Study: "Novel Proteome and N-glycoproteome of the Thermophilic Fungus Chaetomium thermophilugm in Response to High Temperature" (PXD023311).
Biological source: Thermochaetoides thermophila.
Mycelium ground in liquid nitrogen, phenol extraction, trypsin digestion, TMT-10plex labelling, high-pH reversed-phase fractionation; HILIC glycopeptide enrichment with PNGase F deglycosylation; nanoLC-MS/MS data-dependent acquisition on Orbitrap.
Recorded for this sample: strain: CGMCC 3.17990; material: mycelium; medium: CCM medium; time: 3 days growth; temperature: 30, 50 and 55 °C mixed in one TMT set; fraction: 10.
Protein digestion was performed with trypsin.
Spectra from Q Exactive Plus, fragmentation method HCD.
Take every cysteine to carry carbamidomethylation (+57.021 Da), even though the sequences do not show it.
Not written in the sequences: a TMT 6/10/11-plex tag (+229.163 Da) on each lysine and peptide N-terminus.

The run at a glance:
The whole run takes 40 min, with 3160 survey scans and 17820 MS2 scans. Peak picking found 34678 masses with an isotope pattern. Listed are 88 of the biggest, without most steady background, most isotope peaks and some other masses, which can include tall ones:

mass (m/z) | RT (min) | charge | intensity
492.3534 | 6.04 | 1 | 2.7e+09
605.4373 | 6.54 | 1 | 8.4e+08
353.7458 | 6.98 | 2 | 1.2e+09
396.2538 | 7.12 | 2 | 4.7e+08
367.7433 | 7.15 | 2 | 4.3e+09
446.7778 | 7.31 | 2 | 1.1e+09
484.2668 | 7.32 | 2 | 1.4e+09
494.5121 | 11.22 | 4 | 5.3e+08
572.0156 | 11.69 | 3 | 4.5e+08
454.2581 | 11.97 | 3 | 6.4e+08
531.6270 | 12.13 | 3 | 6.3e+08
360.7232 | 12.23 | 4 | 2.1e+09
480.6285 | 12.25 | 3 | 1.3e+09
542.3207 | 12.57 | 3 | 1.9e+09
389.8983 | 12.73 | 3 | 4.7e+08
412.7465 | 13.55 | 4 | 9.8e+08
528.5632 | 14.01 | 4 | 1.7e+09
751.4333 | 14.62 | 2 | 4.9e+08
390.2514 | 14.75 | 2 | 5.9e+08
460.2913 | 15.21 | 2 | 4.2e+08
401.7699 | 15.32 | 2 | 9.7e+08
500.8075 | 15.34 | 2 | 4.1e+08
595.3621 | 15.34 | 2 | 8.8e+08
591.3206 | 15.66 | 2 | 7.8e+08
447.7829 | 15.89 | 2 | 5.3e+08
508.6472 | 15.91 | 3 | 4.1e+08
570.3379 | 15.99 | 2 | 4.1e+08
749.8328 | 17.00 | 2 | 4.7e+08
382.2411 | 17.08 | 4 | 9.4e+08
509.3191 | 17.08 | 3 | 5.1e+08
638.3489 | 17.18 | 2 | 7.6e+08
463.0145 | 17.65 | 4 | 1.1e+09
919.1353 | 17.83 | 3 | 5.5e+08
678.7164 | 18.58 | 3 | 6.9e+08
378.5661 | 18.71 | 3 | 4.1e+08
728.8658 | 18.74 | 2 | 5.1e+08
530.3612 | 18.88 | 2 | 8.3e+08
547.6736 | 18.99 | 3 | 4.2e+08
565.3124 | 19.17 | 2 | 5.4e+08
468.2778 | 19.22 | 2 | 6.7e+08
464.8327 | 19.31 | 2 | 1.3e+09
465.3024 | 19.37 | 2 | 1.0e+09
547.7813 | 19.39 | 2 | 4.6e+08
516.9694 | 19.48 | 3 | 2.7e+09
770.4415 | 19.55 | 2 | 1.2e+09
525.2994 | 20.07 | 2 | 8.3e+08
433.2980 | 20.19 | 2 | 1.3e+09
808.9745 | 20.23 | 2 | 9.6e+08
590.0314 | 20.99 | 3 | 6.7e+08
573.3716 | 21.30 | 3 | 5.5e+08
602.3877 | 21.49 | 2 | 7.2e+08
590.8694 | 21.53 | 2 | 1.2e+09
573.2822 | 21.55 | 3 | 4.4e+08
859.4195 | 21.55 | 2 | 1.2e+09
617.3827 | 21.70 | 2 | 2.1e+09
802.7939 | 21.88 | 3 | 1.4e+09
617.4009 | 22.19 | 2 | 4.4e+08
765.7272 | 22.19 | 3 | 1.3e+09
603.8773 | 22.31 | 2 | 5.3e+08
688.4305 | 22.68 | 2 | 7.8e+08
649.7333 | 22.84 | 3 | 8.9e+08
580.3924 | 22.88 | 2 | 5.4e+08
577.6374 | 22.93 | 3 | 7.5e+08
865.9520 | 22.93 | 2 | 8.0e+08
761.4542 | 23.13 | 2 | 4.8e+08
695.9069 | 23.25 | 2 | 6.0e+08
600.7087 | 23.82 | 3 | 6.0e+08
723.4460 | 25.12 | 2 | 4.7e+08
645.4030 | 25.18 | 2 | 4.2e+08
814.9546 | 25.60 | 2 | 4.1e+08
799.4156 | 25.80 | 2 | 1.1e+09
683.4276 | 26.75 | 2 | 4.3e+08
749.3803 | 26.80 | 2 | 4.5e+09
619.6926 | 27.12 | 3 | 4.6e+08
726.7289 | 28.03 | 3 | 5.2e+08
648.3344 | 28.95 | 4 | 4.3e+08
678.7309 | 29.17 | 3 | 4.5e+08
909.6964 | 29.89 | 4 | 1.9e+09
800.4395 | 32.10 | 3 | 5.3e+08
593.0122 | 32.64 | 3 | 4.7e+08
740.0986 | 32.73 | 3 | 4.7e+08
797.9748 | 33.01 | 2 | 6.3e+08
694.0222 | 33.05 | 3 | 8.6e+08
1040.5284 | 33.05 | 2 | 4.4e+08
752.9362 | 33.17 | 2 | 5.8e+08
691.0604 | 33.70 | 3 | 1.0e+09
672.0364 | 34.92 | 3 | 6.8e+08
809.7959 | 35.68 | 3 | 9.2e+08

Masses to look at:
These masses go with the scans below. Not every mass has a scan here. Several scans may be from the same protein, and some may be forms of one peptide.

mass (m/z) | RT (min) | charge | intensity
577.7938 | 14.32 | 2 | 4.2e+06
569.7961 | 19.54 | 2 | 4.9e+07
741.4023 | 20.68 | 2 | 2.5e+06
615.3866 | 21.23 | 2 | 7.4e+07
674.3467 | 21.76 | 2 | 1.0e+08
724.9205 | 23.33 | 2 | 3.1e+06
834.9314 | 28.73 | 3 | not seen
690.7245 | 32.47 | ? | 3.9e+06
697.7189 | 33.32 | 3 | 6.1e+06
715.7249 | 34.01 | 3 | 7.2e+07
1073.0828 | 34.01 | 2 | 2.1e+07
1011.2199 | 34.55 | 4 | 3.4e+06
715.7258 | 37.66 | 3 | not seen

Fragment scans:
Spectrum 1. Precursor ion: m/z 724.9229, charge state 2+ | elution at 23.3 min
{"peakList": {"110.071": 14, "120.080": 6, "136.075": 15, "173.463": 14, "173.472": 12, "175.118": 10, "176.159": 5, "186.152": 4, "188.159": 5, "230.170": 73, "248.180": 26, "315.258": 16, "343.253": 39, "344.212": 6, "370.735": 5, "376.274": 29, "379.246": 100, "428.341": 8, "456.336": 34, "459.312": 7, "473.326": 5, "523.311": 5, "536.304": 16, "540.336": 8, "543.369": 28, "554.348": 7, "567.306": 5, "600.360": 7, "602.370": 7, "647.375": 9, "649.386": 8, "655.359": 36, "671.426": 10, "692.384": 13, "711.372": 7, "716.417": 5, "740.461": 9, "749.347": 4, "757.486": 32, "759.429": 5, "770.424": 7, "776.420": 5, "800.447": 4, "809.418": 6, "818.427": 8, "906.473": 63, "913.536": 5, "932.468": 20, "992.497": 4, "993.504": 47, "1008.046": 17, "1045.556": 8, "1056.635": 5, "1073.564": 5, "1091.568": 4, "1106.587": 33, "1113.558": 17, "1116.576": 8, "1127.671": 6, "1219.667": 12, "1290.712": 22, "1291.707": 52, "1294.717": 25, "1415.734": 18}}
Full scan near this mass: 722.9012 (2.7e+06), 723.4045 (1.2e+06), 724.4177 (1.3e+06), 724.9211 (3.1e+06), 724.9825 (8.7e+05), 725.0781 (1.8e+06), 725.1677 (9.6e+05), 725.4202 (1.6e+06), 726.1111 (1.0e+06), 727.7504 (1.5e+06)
Fragment assignments: {"y(1)": 376.274, "y(2)": 536.304, "y(3)": 649.386, "y(4)": 809.418, "y(5)": 906.473, "y(6)": 993.504, "y(7)": 1106.587, "b(1)": 343.253, "b(2)": 456.336, "b(3)": 543.369, "b(5)": 800.447, "b(6)": 913.536, "b(7)": 1073.564, "a(1)": 315.258, "a(2)": 428.341, "intact tag": 230.170}
Candidate peptides:
1) LISPCLCK (prob. 99%)
Source protein: RING-CH-type domain-containing protein (CTHT_0013900, G0S1K2, Chaetomium thermophilum)

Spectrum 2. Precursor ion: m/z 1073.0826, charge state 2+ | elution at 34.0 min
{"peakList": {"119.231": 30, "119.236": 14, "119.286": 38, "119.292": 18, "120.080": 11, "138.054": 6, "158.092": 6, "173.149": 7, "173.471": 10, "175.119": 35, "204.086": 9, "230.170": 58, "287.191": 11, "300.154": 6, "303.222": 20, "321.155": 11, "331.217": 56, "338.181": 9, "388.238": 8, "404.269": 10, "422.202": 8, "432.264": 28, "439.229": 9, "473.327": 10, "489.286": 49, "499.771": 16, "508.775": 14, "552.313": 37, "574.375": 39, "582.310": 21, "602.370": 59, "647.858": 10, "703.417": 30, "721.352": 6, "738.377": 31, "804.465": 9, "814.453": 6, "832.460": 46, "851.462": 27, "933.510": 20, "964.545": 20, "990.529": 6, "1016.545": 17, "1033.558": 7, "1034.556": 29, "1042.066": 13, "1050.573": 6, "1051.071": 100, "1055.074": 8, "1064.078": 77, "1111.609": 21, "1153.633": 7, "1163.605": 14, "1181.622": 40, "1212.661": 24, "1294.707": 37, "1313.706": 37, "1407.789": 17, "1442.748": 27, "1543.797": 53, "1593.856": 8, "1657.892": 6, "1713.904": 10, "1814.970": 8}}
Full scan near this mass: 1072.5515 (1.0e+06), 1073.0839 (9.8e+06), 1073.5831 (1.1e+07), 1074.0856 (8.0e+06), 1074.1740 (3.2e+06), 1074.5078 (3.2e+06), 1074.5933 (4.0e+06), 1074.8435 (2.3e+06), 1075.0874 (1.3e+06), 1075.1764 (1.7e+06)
Fragment assignments: {"y(1)": 175.119, "y(2)": 338.181, "y(3)": 439.229, "y(4)": 552.313, "y(6)": 738.377, "y(7)": 851.462, "y(8)": 964.545, "y(9)": 1111.609, "y(10)": 1212.661, "y(11)": 1313.706, "y(12)": 1442.748, "y(13)": 1543.797, "y(15)": 1713.904, "b(1)": 331.217, "b(2)": 432.264, "b(3)": 489.286, "b(4)": 602.370, "b(5)": 703.417, "b(6)": 832.460, "b(7)": 933.510, "b(8)": 1034.556, "b(9)": 1181.622, "b(10)": 1294.707, "b(11)": 1407.789, "b(13)": 1593.856, "y(1)-NH3": 158.092, "y(2)-NH3": 321.155, "y(3)-NH3": 422.202, "y(6)-NH3": 721.352, "b(6)-H2O": 814.453, "b(8)-H2O": 1016.545, "b(9)-H2O": 1163.605, "a(1)": 303.222, "a(2)": 404.269, "a(4)": 574.375, "a(6)": 804.465, "a(9)": 1153.633, "precursor-H2O 2+": 1064.078, "IGE internal": 300.154, "Imm-F": 120.080, "intact tag": 230.170}
Candidate peptides:
1) TTGITETTFIIGELTYR (prob. 99%)
Source protein: Uncharacterized protein (CTHT_0022920, G0S4I2, Chaetomium thermophilum)

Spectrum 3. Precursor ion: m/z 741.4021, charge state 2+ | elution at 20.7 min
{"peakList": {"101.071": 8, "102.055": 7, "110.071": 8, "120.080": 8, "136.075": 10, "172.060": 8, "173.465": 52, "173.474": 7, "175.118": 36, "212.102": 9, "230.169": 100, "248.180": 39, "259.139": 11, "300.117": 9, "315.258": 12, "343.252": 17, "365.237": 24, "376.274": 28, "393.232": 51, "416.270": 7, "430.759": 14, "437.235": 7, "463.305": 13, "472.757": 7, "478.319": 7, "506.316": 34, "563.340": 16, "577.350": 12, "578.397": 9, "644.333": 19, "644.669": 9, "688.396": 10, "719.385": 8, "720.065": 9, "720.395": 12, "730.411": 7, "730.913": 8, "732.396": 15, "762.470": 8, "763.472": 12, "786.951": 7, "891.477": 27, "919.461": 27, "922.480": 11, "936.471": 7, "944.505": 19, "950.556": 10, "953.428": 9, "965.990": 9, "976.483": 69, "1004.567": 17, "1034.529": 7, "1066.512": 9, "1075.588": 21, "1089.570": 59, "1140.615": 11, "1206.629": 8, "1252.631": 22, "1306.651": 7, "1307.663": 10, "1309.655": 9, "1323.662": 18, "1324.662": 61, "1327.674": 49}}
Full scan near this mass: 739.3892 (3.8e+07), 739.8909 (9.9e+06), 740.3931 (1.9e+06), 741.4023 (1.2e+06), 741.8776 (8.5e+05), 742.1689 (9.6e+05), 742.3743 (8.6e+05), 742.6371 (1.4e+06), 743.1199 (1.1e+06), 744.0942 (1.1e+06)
Fragment assignments: {"y(1)": 175.118, "y(9)": 919.461, "y(10)": 976.483, "y(11)": 1089.570, "b(1)": 393.232, "b(2)": 506.316, "b(3)": 563.340, "b(7)": 891.477, "b(8)": 1004.567, "b(9)": 1075.588, "b(10)": 1206.629, "b(11)": 1307.663, "y(2)-NH3": 259.139, "a(1)": 365.237, "a(2)": 478.319, "precursor-H2O 2+": 732.396, "Imm-Y": 136.075, "intact tag": 230.169}
Candidate peptides:
1) YLGPSSGIAMTR (prob. 99%)
Source protein: Xylanolytic transcriptional activator regulatory domain-containing protein (CTHT_0031030, G0S480, Chaetomium thermophilum)

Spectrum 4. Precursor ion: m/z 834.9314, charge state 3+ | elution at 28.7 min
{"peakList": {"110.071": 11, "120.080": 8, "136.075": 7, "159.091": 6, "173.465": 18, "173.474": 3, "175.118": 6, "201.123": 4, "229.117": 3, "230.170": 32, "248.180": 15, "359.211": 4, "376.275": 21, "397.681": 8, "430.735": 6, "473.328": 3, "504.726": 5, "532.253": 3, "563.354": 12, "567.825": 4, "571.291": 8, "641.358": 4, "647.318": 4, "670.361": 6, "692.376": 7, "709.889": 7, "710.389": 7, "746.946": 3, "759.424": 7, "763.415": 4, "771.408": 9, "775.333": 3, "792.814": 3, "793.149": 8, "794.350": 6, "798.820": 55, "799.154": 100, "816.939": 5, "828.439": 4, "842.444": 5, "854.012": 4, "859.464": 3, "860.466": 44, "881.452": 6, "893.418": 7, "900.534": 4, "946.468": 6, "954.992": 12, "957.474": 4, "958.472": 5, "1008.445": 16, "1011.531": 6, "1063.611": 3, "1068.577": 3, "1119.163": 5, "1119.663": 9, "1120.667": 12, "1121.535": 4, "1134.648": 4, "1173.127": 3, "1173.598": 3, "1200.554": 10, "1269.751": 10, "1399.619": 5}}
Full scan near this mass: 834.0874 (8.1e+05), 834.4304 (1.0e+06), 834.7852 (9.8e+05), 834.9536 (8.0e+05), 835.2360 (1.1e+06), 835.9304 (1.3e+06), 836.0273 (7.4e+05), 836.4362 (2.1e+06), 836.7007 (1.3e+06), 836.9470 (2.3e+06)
Fragment assignments: no assignments
Candidate peptides: no peptide assigned

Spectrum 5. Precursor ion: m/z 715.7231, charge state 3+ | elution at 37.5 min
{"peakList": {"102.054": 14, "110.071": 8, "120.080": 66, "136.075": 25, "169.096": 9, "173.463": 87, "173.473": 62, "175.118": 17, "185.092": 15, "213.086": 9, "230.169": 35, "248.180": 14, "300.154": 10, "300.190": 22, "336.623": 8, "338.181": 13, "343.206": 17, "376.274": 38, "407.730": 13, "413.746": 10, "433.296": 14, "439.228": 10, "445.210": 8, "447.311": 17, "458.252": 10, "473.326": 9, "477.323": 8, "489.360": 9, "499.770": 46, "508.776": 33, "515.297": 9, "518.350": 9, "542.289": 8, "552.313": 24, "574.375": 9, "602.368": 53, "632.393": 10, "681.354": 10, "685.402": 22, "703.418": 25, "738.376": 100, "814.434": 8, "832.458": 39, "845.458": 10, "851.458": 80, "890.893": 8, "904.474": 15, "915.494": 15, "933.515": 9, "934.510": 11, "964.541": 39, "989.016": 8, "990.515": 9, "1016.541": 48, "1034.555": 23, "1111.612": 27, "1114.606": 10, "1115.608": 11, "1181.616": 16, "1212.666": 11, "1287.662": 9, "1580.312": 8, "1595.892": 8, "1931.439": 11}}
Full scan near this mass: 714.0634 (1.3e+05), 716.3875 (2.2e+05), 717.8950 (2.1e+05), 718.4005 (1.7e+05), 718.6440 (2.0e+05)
Same neutral mass as scan 2, at another charge, but 4 min later. Recurring here: that scan's y(2), y(3), y(4), y(6), y(7), y(8), y(9) and y(10).
Fragment assignments: {"y(1)": 175.118, "y(2)": 338.181, "y(3)": 439.228, "y(4)": 552.313, "y(5)": 681.354, "y(6)": 738.376, "y(7)": 851.458, "y(8)": 964.541, "y(9)": 1111.612, "y(10)": 1212.666, "b(4)": 602.368, "b(5)": 703.418, "b(6)": 832.458, "b(7)": 933.515, "b(8)": 1034.555, "b(9)": 1181.616, "b(5)-H2O": 685.402, "b(7)-H2O": 915.494, "b(8)-H2O": 1016.541, "a(4)": 574.375, "IGE internal": 300.154, "Imm-E": 102.054, "Imm-F": 120.080, "Imm-Y": 136.075, "intact tag": 230.169, "b(7) iso1": 934.510}
Candidate peptides:
1) TTGITETTFIIGELTYR (prob. 99%)
Source protein: Uncharacterized protein (CTHT_0022920, G0S4I2, Chaetomium thermophilum)

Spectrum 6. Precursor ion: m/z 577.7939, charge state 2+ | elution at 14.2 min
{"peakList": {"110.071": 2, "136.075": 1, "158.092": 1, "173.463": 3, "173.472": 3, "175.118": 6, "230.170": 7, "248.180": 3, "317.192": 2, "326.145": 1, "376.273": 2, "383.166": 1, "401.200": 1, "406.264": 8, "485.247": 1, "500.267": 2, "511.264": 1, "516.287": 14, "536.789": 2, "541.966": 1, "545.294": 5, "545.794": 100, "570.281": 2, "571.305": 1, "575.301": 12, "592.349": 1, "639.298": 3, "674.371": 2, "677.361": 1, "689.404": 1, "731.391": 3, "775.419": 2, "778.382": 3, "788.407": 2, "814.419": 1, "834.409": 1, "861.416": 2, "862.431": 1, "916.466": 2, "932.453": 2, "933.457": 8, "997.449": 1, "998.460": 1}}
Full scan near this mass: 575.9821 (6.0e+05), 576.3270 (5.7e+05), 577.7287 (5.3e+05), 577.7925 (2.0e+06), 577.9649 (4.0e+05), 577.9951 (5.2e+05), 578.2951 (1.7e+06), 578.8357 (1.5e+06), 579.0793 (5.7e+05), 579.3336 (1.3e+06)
Fragment assignments: {"y(1)": 175.118, "y(5)": 516.287, "y(7)": 778.382, "b(3)": 639.298, "y(1)-NH3": 158.092, "b(3)-CH4SO": 575.301, "b(4)-CH4SO": 674.371, "b(5)-CH4SO": 731.391, "b(6)-H2O": 834.409, "precursor-CH4SO 2+": 545.794, "intact tag": 230.170}
Candidate peptides:
1) M(+15.99)FDVGGQR (prob. 90%)
Source protein: Uncharacterized protein (CTHT_0022920, G0S4I2, Chaetomium thermophilum)

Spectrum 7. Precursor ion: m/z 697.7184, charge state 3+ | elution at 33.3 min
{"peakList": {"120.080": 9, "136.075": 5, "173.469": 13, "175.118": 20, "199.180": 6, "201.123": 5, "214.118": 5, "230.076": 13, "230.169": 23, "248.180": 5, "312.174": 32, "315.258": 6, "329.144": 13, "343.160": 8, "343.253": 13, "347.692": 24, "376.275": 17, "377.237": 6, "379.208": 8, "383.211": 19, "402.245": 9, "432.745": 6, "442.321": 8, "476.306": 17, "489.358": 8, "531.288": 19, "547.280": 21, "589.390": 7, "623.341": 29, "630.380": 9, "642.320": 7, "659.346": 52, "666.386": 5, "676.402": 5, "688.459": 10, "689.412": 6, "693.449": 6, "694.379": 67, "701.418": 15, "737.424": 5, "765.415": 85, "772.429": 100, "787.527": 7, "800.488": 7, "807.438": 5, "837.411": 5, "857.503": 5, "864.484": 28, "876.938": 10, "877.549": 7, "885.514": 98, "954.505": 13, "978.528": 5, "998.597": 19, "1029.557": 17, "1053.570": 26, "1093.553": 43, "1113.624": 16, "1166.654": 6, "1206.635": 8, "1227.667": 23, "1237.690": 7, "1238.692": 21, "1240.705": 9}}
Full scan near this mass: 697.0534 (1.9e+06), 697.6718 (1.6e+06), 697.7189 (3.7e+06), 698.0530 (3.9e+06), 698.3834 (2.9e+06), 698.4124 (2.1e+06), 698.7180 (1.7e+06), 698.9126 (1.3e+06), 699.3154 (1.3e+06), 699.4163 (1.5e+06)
Fragment assignments: {"y(1)": 175.118, "y(3)": 402.245, "y(4)": 531.288, "y(5)": 659.346, "y(6)": 772.429, "y(7)": 885.514, "y(8)": 998.597, "y(9)": 1113.624, "y(10)": 1227.667, "b(1)": 377.237, "b(2)": 476.306, "b(3)": 623.341, "b(4)": 694.379, "b(5)": 765.415, "b(6)": 864.484, "b(7)": 978.528, "b(8)": 1093.553, "b(9)": 1206.635, "y(5)-NH3": 642.320, "b(4)-CH4SO": 630.380, "b(5)-CH4SO": 701.418, "b(6)-CH4SO": 800.488, "b(8)-CH4SO": 1029.557, "a(4)": 666.386, "a(5)": 737.424, "VN internal": 214.118, "ND internal": 230.076, "VND internal": 329.144, "NDI internal": 343.160, "Imm-F": 120.080, "intact tag": 230.169}
Candidate peptides:
1) FVM(+15.99)AAVNDIIIQENLR (prob. 99%)
Source protein: Uncharacterized protein (CTHT_0022920, G0S4I2, Chaetomium thermophilum)
Probable second peptide in the scan: IVFVVTEGFR/2 at m/z 698.41, with y(3) 379.208, b(2) 442.321, b(3) 589.390, b(4) 688.459, b(5) 787.527, y(7) 807.438, y(8) 954.505, y(9) 1053.570

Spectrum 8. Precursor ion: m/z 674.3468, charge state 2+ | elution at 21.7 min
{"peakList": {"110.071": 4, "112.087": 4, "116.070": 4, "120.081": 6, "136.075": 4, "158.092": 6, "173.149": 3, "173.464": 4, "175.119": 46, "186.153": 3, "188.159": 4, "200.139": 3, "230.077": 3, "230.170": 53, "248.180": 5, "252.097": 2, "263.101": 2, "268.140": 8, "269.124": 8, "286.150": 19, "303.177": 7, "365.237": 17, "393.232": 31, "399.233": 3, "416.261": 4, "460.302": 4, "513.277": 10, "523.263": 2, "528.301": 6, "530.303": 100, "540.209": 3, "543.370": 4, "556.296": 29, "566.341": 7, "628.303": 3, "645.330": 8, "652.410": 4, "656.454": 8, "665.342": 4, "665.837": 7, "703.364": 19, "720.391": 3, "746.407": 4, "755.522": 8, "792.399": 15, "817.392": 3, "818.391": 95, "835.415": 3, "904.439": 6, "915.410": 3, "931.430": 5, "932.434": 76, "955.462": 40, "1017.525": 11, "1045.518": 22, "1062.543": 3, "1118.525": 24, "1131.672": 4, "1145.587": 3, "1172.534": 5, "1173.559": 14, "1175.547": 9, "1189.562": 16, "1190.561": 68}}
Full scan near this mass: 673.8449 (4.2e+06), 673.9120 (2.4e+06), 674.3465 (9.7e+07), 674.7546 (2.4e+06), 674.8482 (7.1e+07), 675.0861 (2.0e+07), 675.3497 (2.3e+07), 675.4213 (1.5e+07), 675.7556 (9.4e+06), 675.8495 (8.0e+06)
Fragment assignments: {"y(1)": 175.119, "y(2)": 303.177, "y(3)": 416.261, "y(4)": 530.303, "y(5)": 645.330, "y(6)": 792.399, "y(7)": 955.462, "b(1)": 393.232, "b(2)": 556.296, "b(3)": 703.364, "b(4)": 818.391, "b(5)": 932.434, "b(6)": 1045.518, "y(1)-NH3": 158.092, "y(2)-NH3": 286.150, "y(3)-NH3": 399.233, "y(4)-NH3": 513.277, "y(5)-NH3": 628.303, "b(5)-NH3": 915.410, "a(1)": 365.237, "a(2)": 528.301, "a(5)": 904.439, "a(6)": 1017.525, "precursor-H2O 2+": 665.342, "precursor-NH3 2+": 665.837, "DN internal": 230.077, "FD internal": 263.101, "YFDN internal": 540.209, "Imm-R-NH3": 112.087, "Imm-F": 120.081, "Imm-Y": 136.075, "intact tag": 230.170}
Candidate peptides:
1) YYFDNIQR (prob. 99%)
Source protein: Uncharacterized protein (CTHT_0022920, G0S4I2, Chaetomium thermophilum)

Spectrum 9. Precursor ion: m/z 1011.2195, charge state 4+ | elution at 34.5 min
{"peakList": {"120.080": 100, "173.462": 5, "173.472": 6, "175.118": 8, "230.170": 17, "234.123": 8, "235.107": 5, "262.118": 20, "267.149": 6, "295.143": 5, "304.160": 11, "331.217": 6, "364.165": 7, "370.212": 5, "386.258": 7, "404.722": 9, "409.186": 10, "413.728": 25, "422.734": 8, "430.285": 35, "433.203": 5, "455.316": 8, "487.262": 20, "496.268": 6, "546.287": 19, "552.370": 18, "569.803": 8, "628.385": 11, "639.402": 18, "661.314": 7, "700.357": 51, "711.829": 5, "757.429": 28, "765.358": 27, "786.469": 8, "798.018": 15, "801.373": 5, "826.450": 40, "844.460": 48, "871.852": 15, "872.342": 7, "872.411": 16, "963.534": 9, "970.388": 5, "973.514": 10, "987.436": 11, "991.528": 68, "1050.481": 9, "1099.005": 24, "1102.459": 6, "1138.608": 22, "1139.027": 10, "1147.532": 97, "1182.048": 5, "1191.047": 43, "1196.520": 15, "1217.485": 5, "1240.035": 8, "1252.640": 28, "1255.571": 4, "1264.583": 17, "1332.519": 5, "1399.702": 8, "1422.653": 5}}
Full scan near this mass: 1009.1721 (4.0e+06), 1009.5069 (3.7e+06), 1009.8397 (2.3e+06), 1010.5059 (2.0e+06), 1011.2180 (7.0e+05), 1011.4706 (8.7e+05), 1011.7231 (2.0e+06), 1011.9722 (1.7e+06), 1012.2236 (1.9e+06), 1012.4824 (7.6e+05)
Fragment assignments: no assignments
Candidate peptides: no confident match

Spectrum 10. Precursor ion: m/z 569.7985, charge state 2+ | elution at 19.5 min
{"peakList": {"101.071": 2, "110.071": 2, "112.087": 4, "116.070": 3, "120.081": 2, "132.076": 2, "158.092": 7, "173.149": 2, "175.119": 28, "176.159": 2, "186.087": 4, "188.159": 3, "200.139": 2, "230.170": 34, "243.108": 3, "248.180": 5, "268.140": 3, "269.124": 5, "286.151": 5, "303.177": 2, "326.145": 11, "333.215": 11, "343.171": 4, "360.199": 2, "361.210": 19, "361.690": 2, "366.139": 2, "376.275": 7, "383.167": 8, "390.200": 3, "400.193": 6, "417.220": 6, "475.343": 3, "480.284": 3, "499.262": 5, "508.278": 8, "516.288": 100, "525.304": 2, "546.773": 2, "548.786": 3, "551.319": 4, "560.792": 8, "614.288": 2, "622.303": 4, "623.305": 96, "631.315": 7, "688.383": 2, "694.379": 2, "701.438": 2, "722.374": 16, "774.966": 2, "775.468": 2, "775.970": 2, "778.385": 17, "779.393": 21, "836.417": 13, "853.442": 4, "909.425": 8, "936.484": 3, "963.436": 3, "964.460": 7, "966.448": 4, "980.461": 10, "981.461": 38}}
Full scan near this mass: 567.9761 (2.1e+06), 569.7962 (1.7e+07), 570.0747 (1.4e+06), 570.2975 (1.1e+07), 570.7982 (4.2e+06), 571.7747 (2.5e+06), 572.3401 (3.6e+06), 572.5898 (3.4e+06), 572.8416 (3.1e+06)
Compared with scan 6, this peptide measures about 15.99 Da lighter. Shared peaks include that scan's y(1), y(5) and y(7). Moved by the same mass: that scan's b(3) to 623.305.
Fragment assignments: {"y(1)": 175.119, "y(2)": 303.177, "y(3)": 360.199, "y(4)": 417.220, "y(5)": 516.288, "y(6)": 631.315, "y(7)": 778.385, "b(1)": 361.210, "b(2)": 508.278, "b(3)": 623.305, "b(4)": 722.374, "b(5)": 779.393, "b(6)": 836.417, "y(1)-NH3": 158.092, "y(2)-NH3": 286.151, "y(3)-NH3": 343.171, "y(4)-NH3": 400.193, "y(5)-NH3": 499.262, "y(6)-NH3": 614.288, "a(1)": 333.215, "a(2)": 480.284, "a(4)": 694.379, "precursor-H2O 2+": 560.792, "GQ internal": 186.087, "GGQ internal": 243.108, "Imm-Q": 101.071, "Imm-R-NH3": 112.087, "Imm-F": 120.081, "intact tag": 230.170}
Candidate peptides:
1) MFDVGGQR (prob. 99%)
Source protein: Uncharacterized protein (CTHT_0022920, G0S4I2, Chaetomium thermophilum)

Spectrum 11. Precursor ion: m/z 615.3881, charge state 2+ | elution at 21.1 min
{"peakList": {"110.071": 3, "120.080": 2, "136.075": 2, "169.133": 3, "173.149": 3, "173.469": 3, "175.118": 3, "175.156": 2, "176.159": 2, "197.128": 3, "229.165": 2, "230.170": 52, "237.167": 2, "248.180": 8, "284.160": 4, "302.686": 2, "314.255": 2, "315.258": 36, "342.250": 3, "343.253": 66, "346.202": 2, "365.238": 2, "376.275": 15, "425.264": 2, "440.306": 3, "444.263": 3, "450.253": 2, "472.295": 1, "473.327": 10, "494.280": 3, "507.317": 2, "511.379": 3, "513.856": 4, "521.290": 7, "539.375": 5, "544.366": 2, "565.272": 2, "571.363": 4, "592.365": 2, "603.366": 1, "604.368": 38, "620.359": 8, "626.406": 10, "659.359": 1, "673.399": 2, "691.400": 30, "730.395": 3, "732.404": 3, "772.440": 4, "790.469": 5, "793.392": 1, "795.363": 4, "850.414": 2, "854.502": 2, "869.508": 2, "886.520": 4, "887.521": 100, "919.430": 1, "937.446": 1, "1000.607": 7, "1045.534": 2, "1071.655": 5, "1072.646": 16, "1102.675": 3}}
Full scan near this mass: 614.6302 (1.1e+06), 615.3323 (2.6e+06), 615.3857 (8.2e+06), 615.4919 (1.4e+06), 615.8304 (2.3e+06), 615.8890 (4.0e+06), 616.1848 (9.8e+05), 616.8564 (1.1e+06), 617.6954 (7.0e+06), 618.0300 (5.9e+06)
Fragment assignments: {"y(1)": 376.275, "y(2)": 507.317, "y(3)": 604.368, "y(4)": 691.400, "y(4) 2+": 346.202, "y(5)": 790.469, "y(6)": 887.521, "y(6) 2+": 444.263, "b(1)": 343.253, "b(2)": 440.306, "b(3)": 539.375, "b(4)": 626.406, "b(6)": 854.502, "y(6)-H2O": 869.508, "a(1)": 315.258, "a(3)": 511.379, "PV-CO internal": 169.133, "PV internal": 197.128, "PVS internal": 284.160, "intact tag": 230.170}
Candidate peptides:
1) LPVSPMK (prob. 99%)
Source protein: Uncharacterized protein (CTHT_0022920, G0S4I2, Chaetomium thermophilum)

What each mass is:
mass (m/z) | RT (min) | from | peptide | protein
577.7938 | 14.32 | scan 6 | M(+15.99)FDVGGQR | Uncharacterized protein (G0S4I2)
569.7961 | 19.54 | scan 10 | MFDVGGQR | Uncharacterized protein (G0S4I2)
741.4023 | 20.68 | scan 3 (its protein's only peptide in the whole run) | YLGPSSGIAMTR | Xylanolytic transcriptional activator regulatory domain-containing protein (G0S480) (rests on one peptide)
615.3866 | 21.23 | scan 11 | LPVSPMK | Uncharacterized protein (G0S4I2)
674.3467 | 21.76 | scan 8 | YYFDNIQR | Uncharacterized protein (G0S4I2)
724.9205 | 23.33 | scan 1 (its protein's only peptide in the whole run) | LISPCLCK | RING-CH-type domain-containing protein (G0S1K2) (rests on one peptide)
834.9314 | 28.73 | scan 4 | unlabelled | -
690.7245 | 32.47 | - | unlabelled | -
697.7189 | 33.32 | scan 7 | FVM(+15.99)AAVNDIIIQENLR | Uncharacterized protein (G0S4I2)
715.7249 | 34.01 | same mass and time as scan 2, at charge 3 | TTGITETTFIIGELTYR | Uncharacterized protein (G0S4I2)
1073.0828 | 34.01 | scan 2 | TTGITETTFIIGELTYR | Uncharacterized protein (G0S4I2)
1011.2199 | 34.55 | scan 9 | unlabelled | -
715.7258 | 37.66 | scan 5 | TTGITETTFIIGELTYR | Uncharacterized protein (G0S4I2)

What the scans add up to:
- Scans 2, 5, 6, 7, 8, 10 and 11: 5 peptides of Uncharacterized protein (CTHT_0022920, G0S4I2, Chaetomium thermophilum). These scans cover residues 154-161, 181-205, 278-284 and 333-348 of its 353 residues.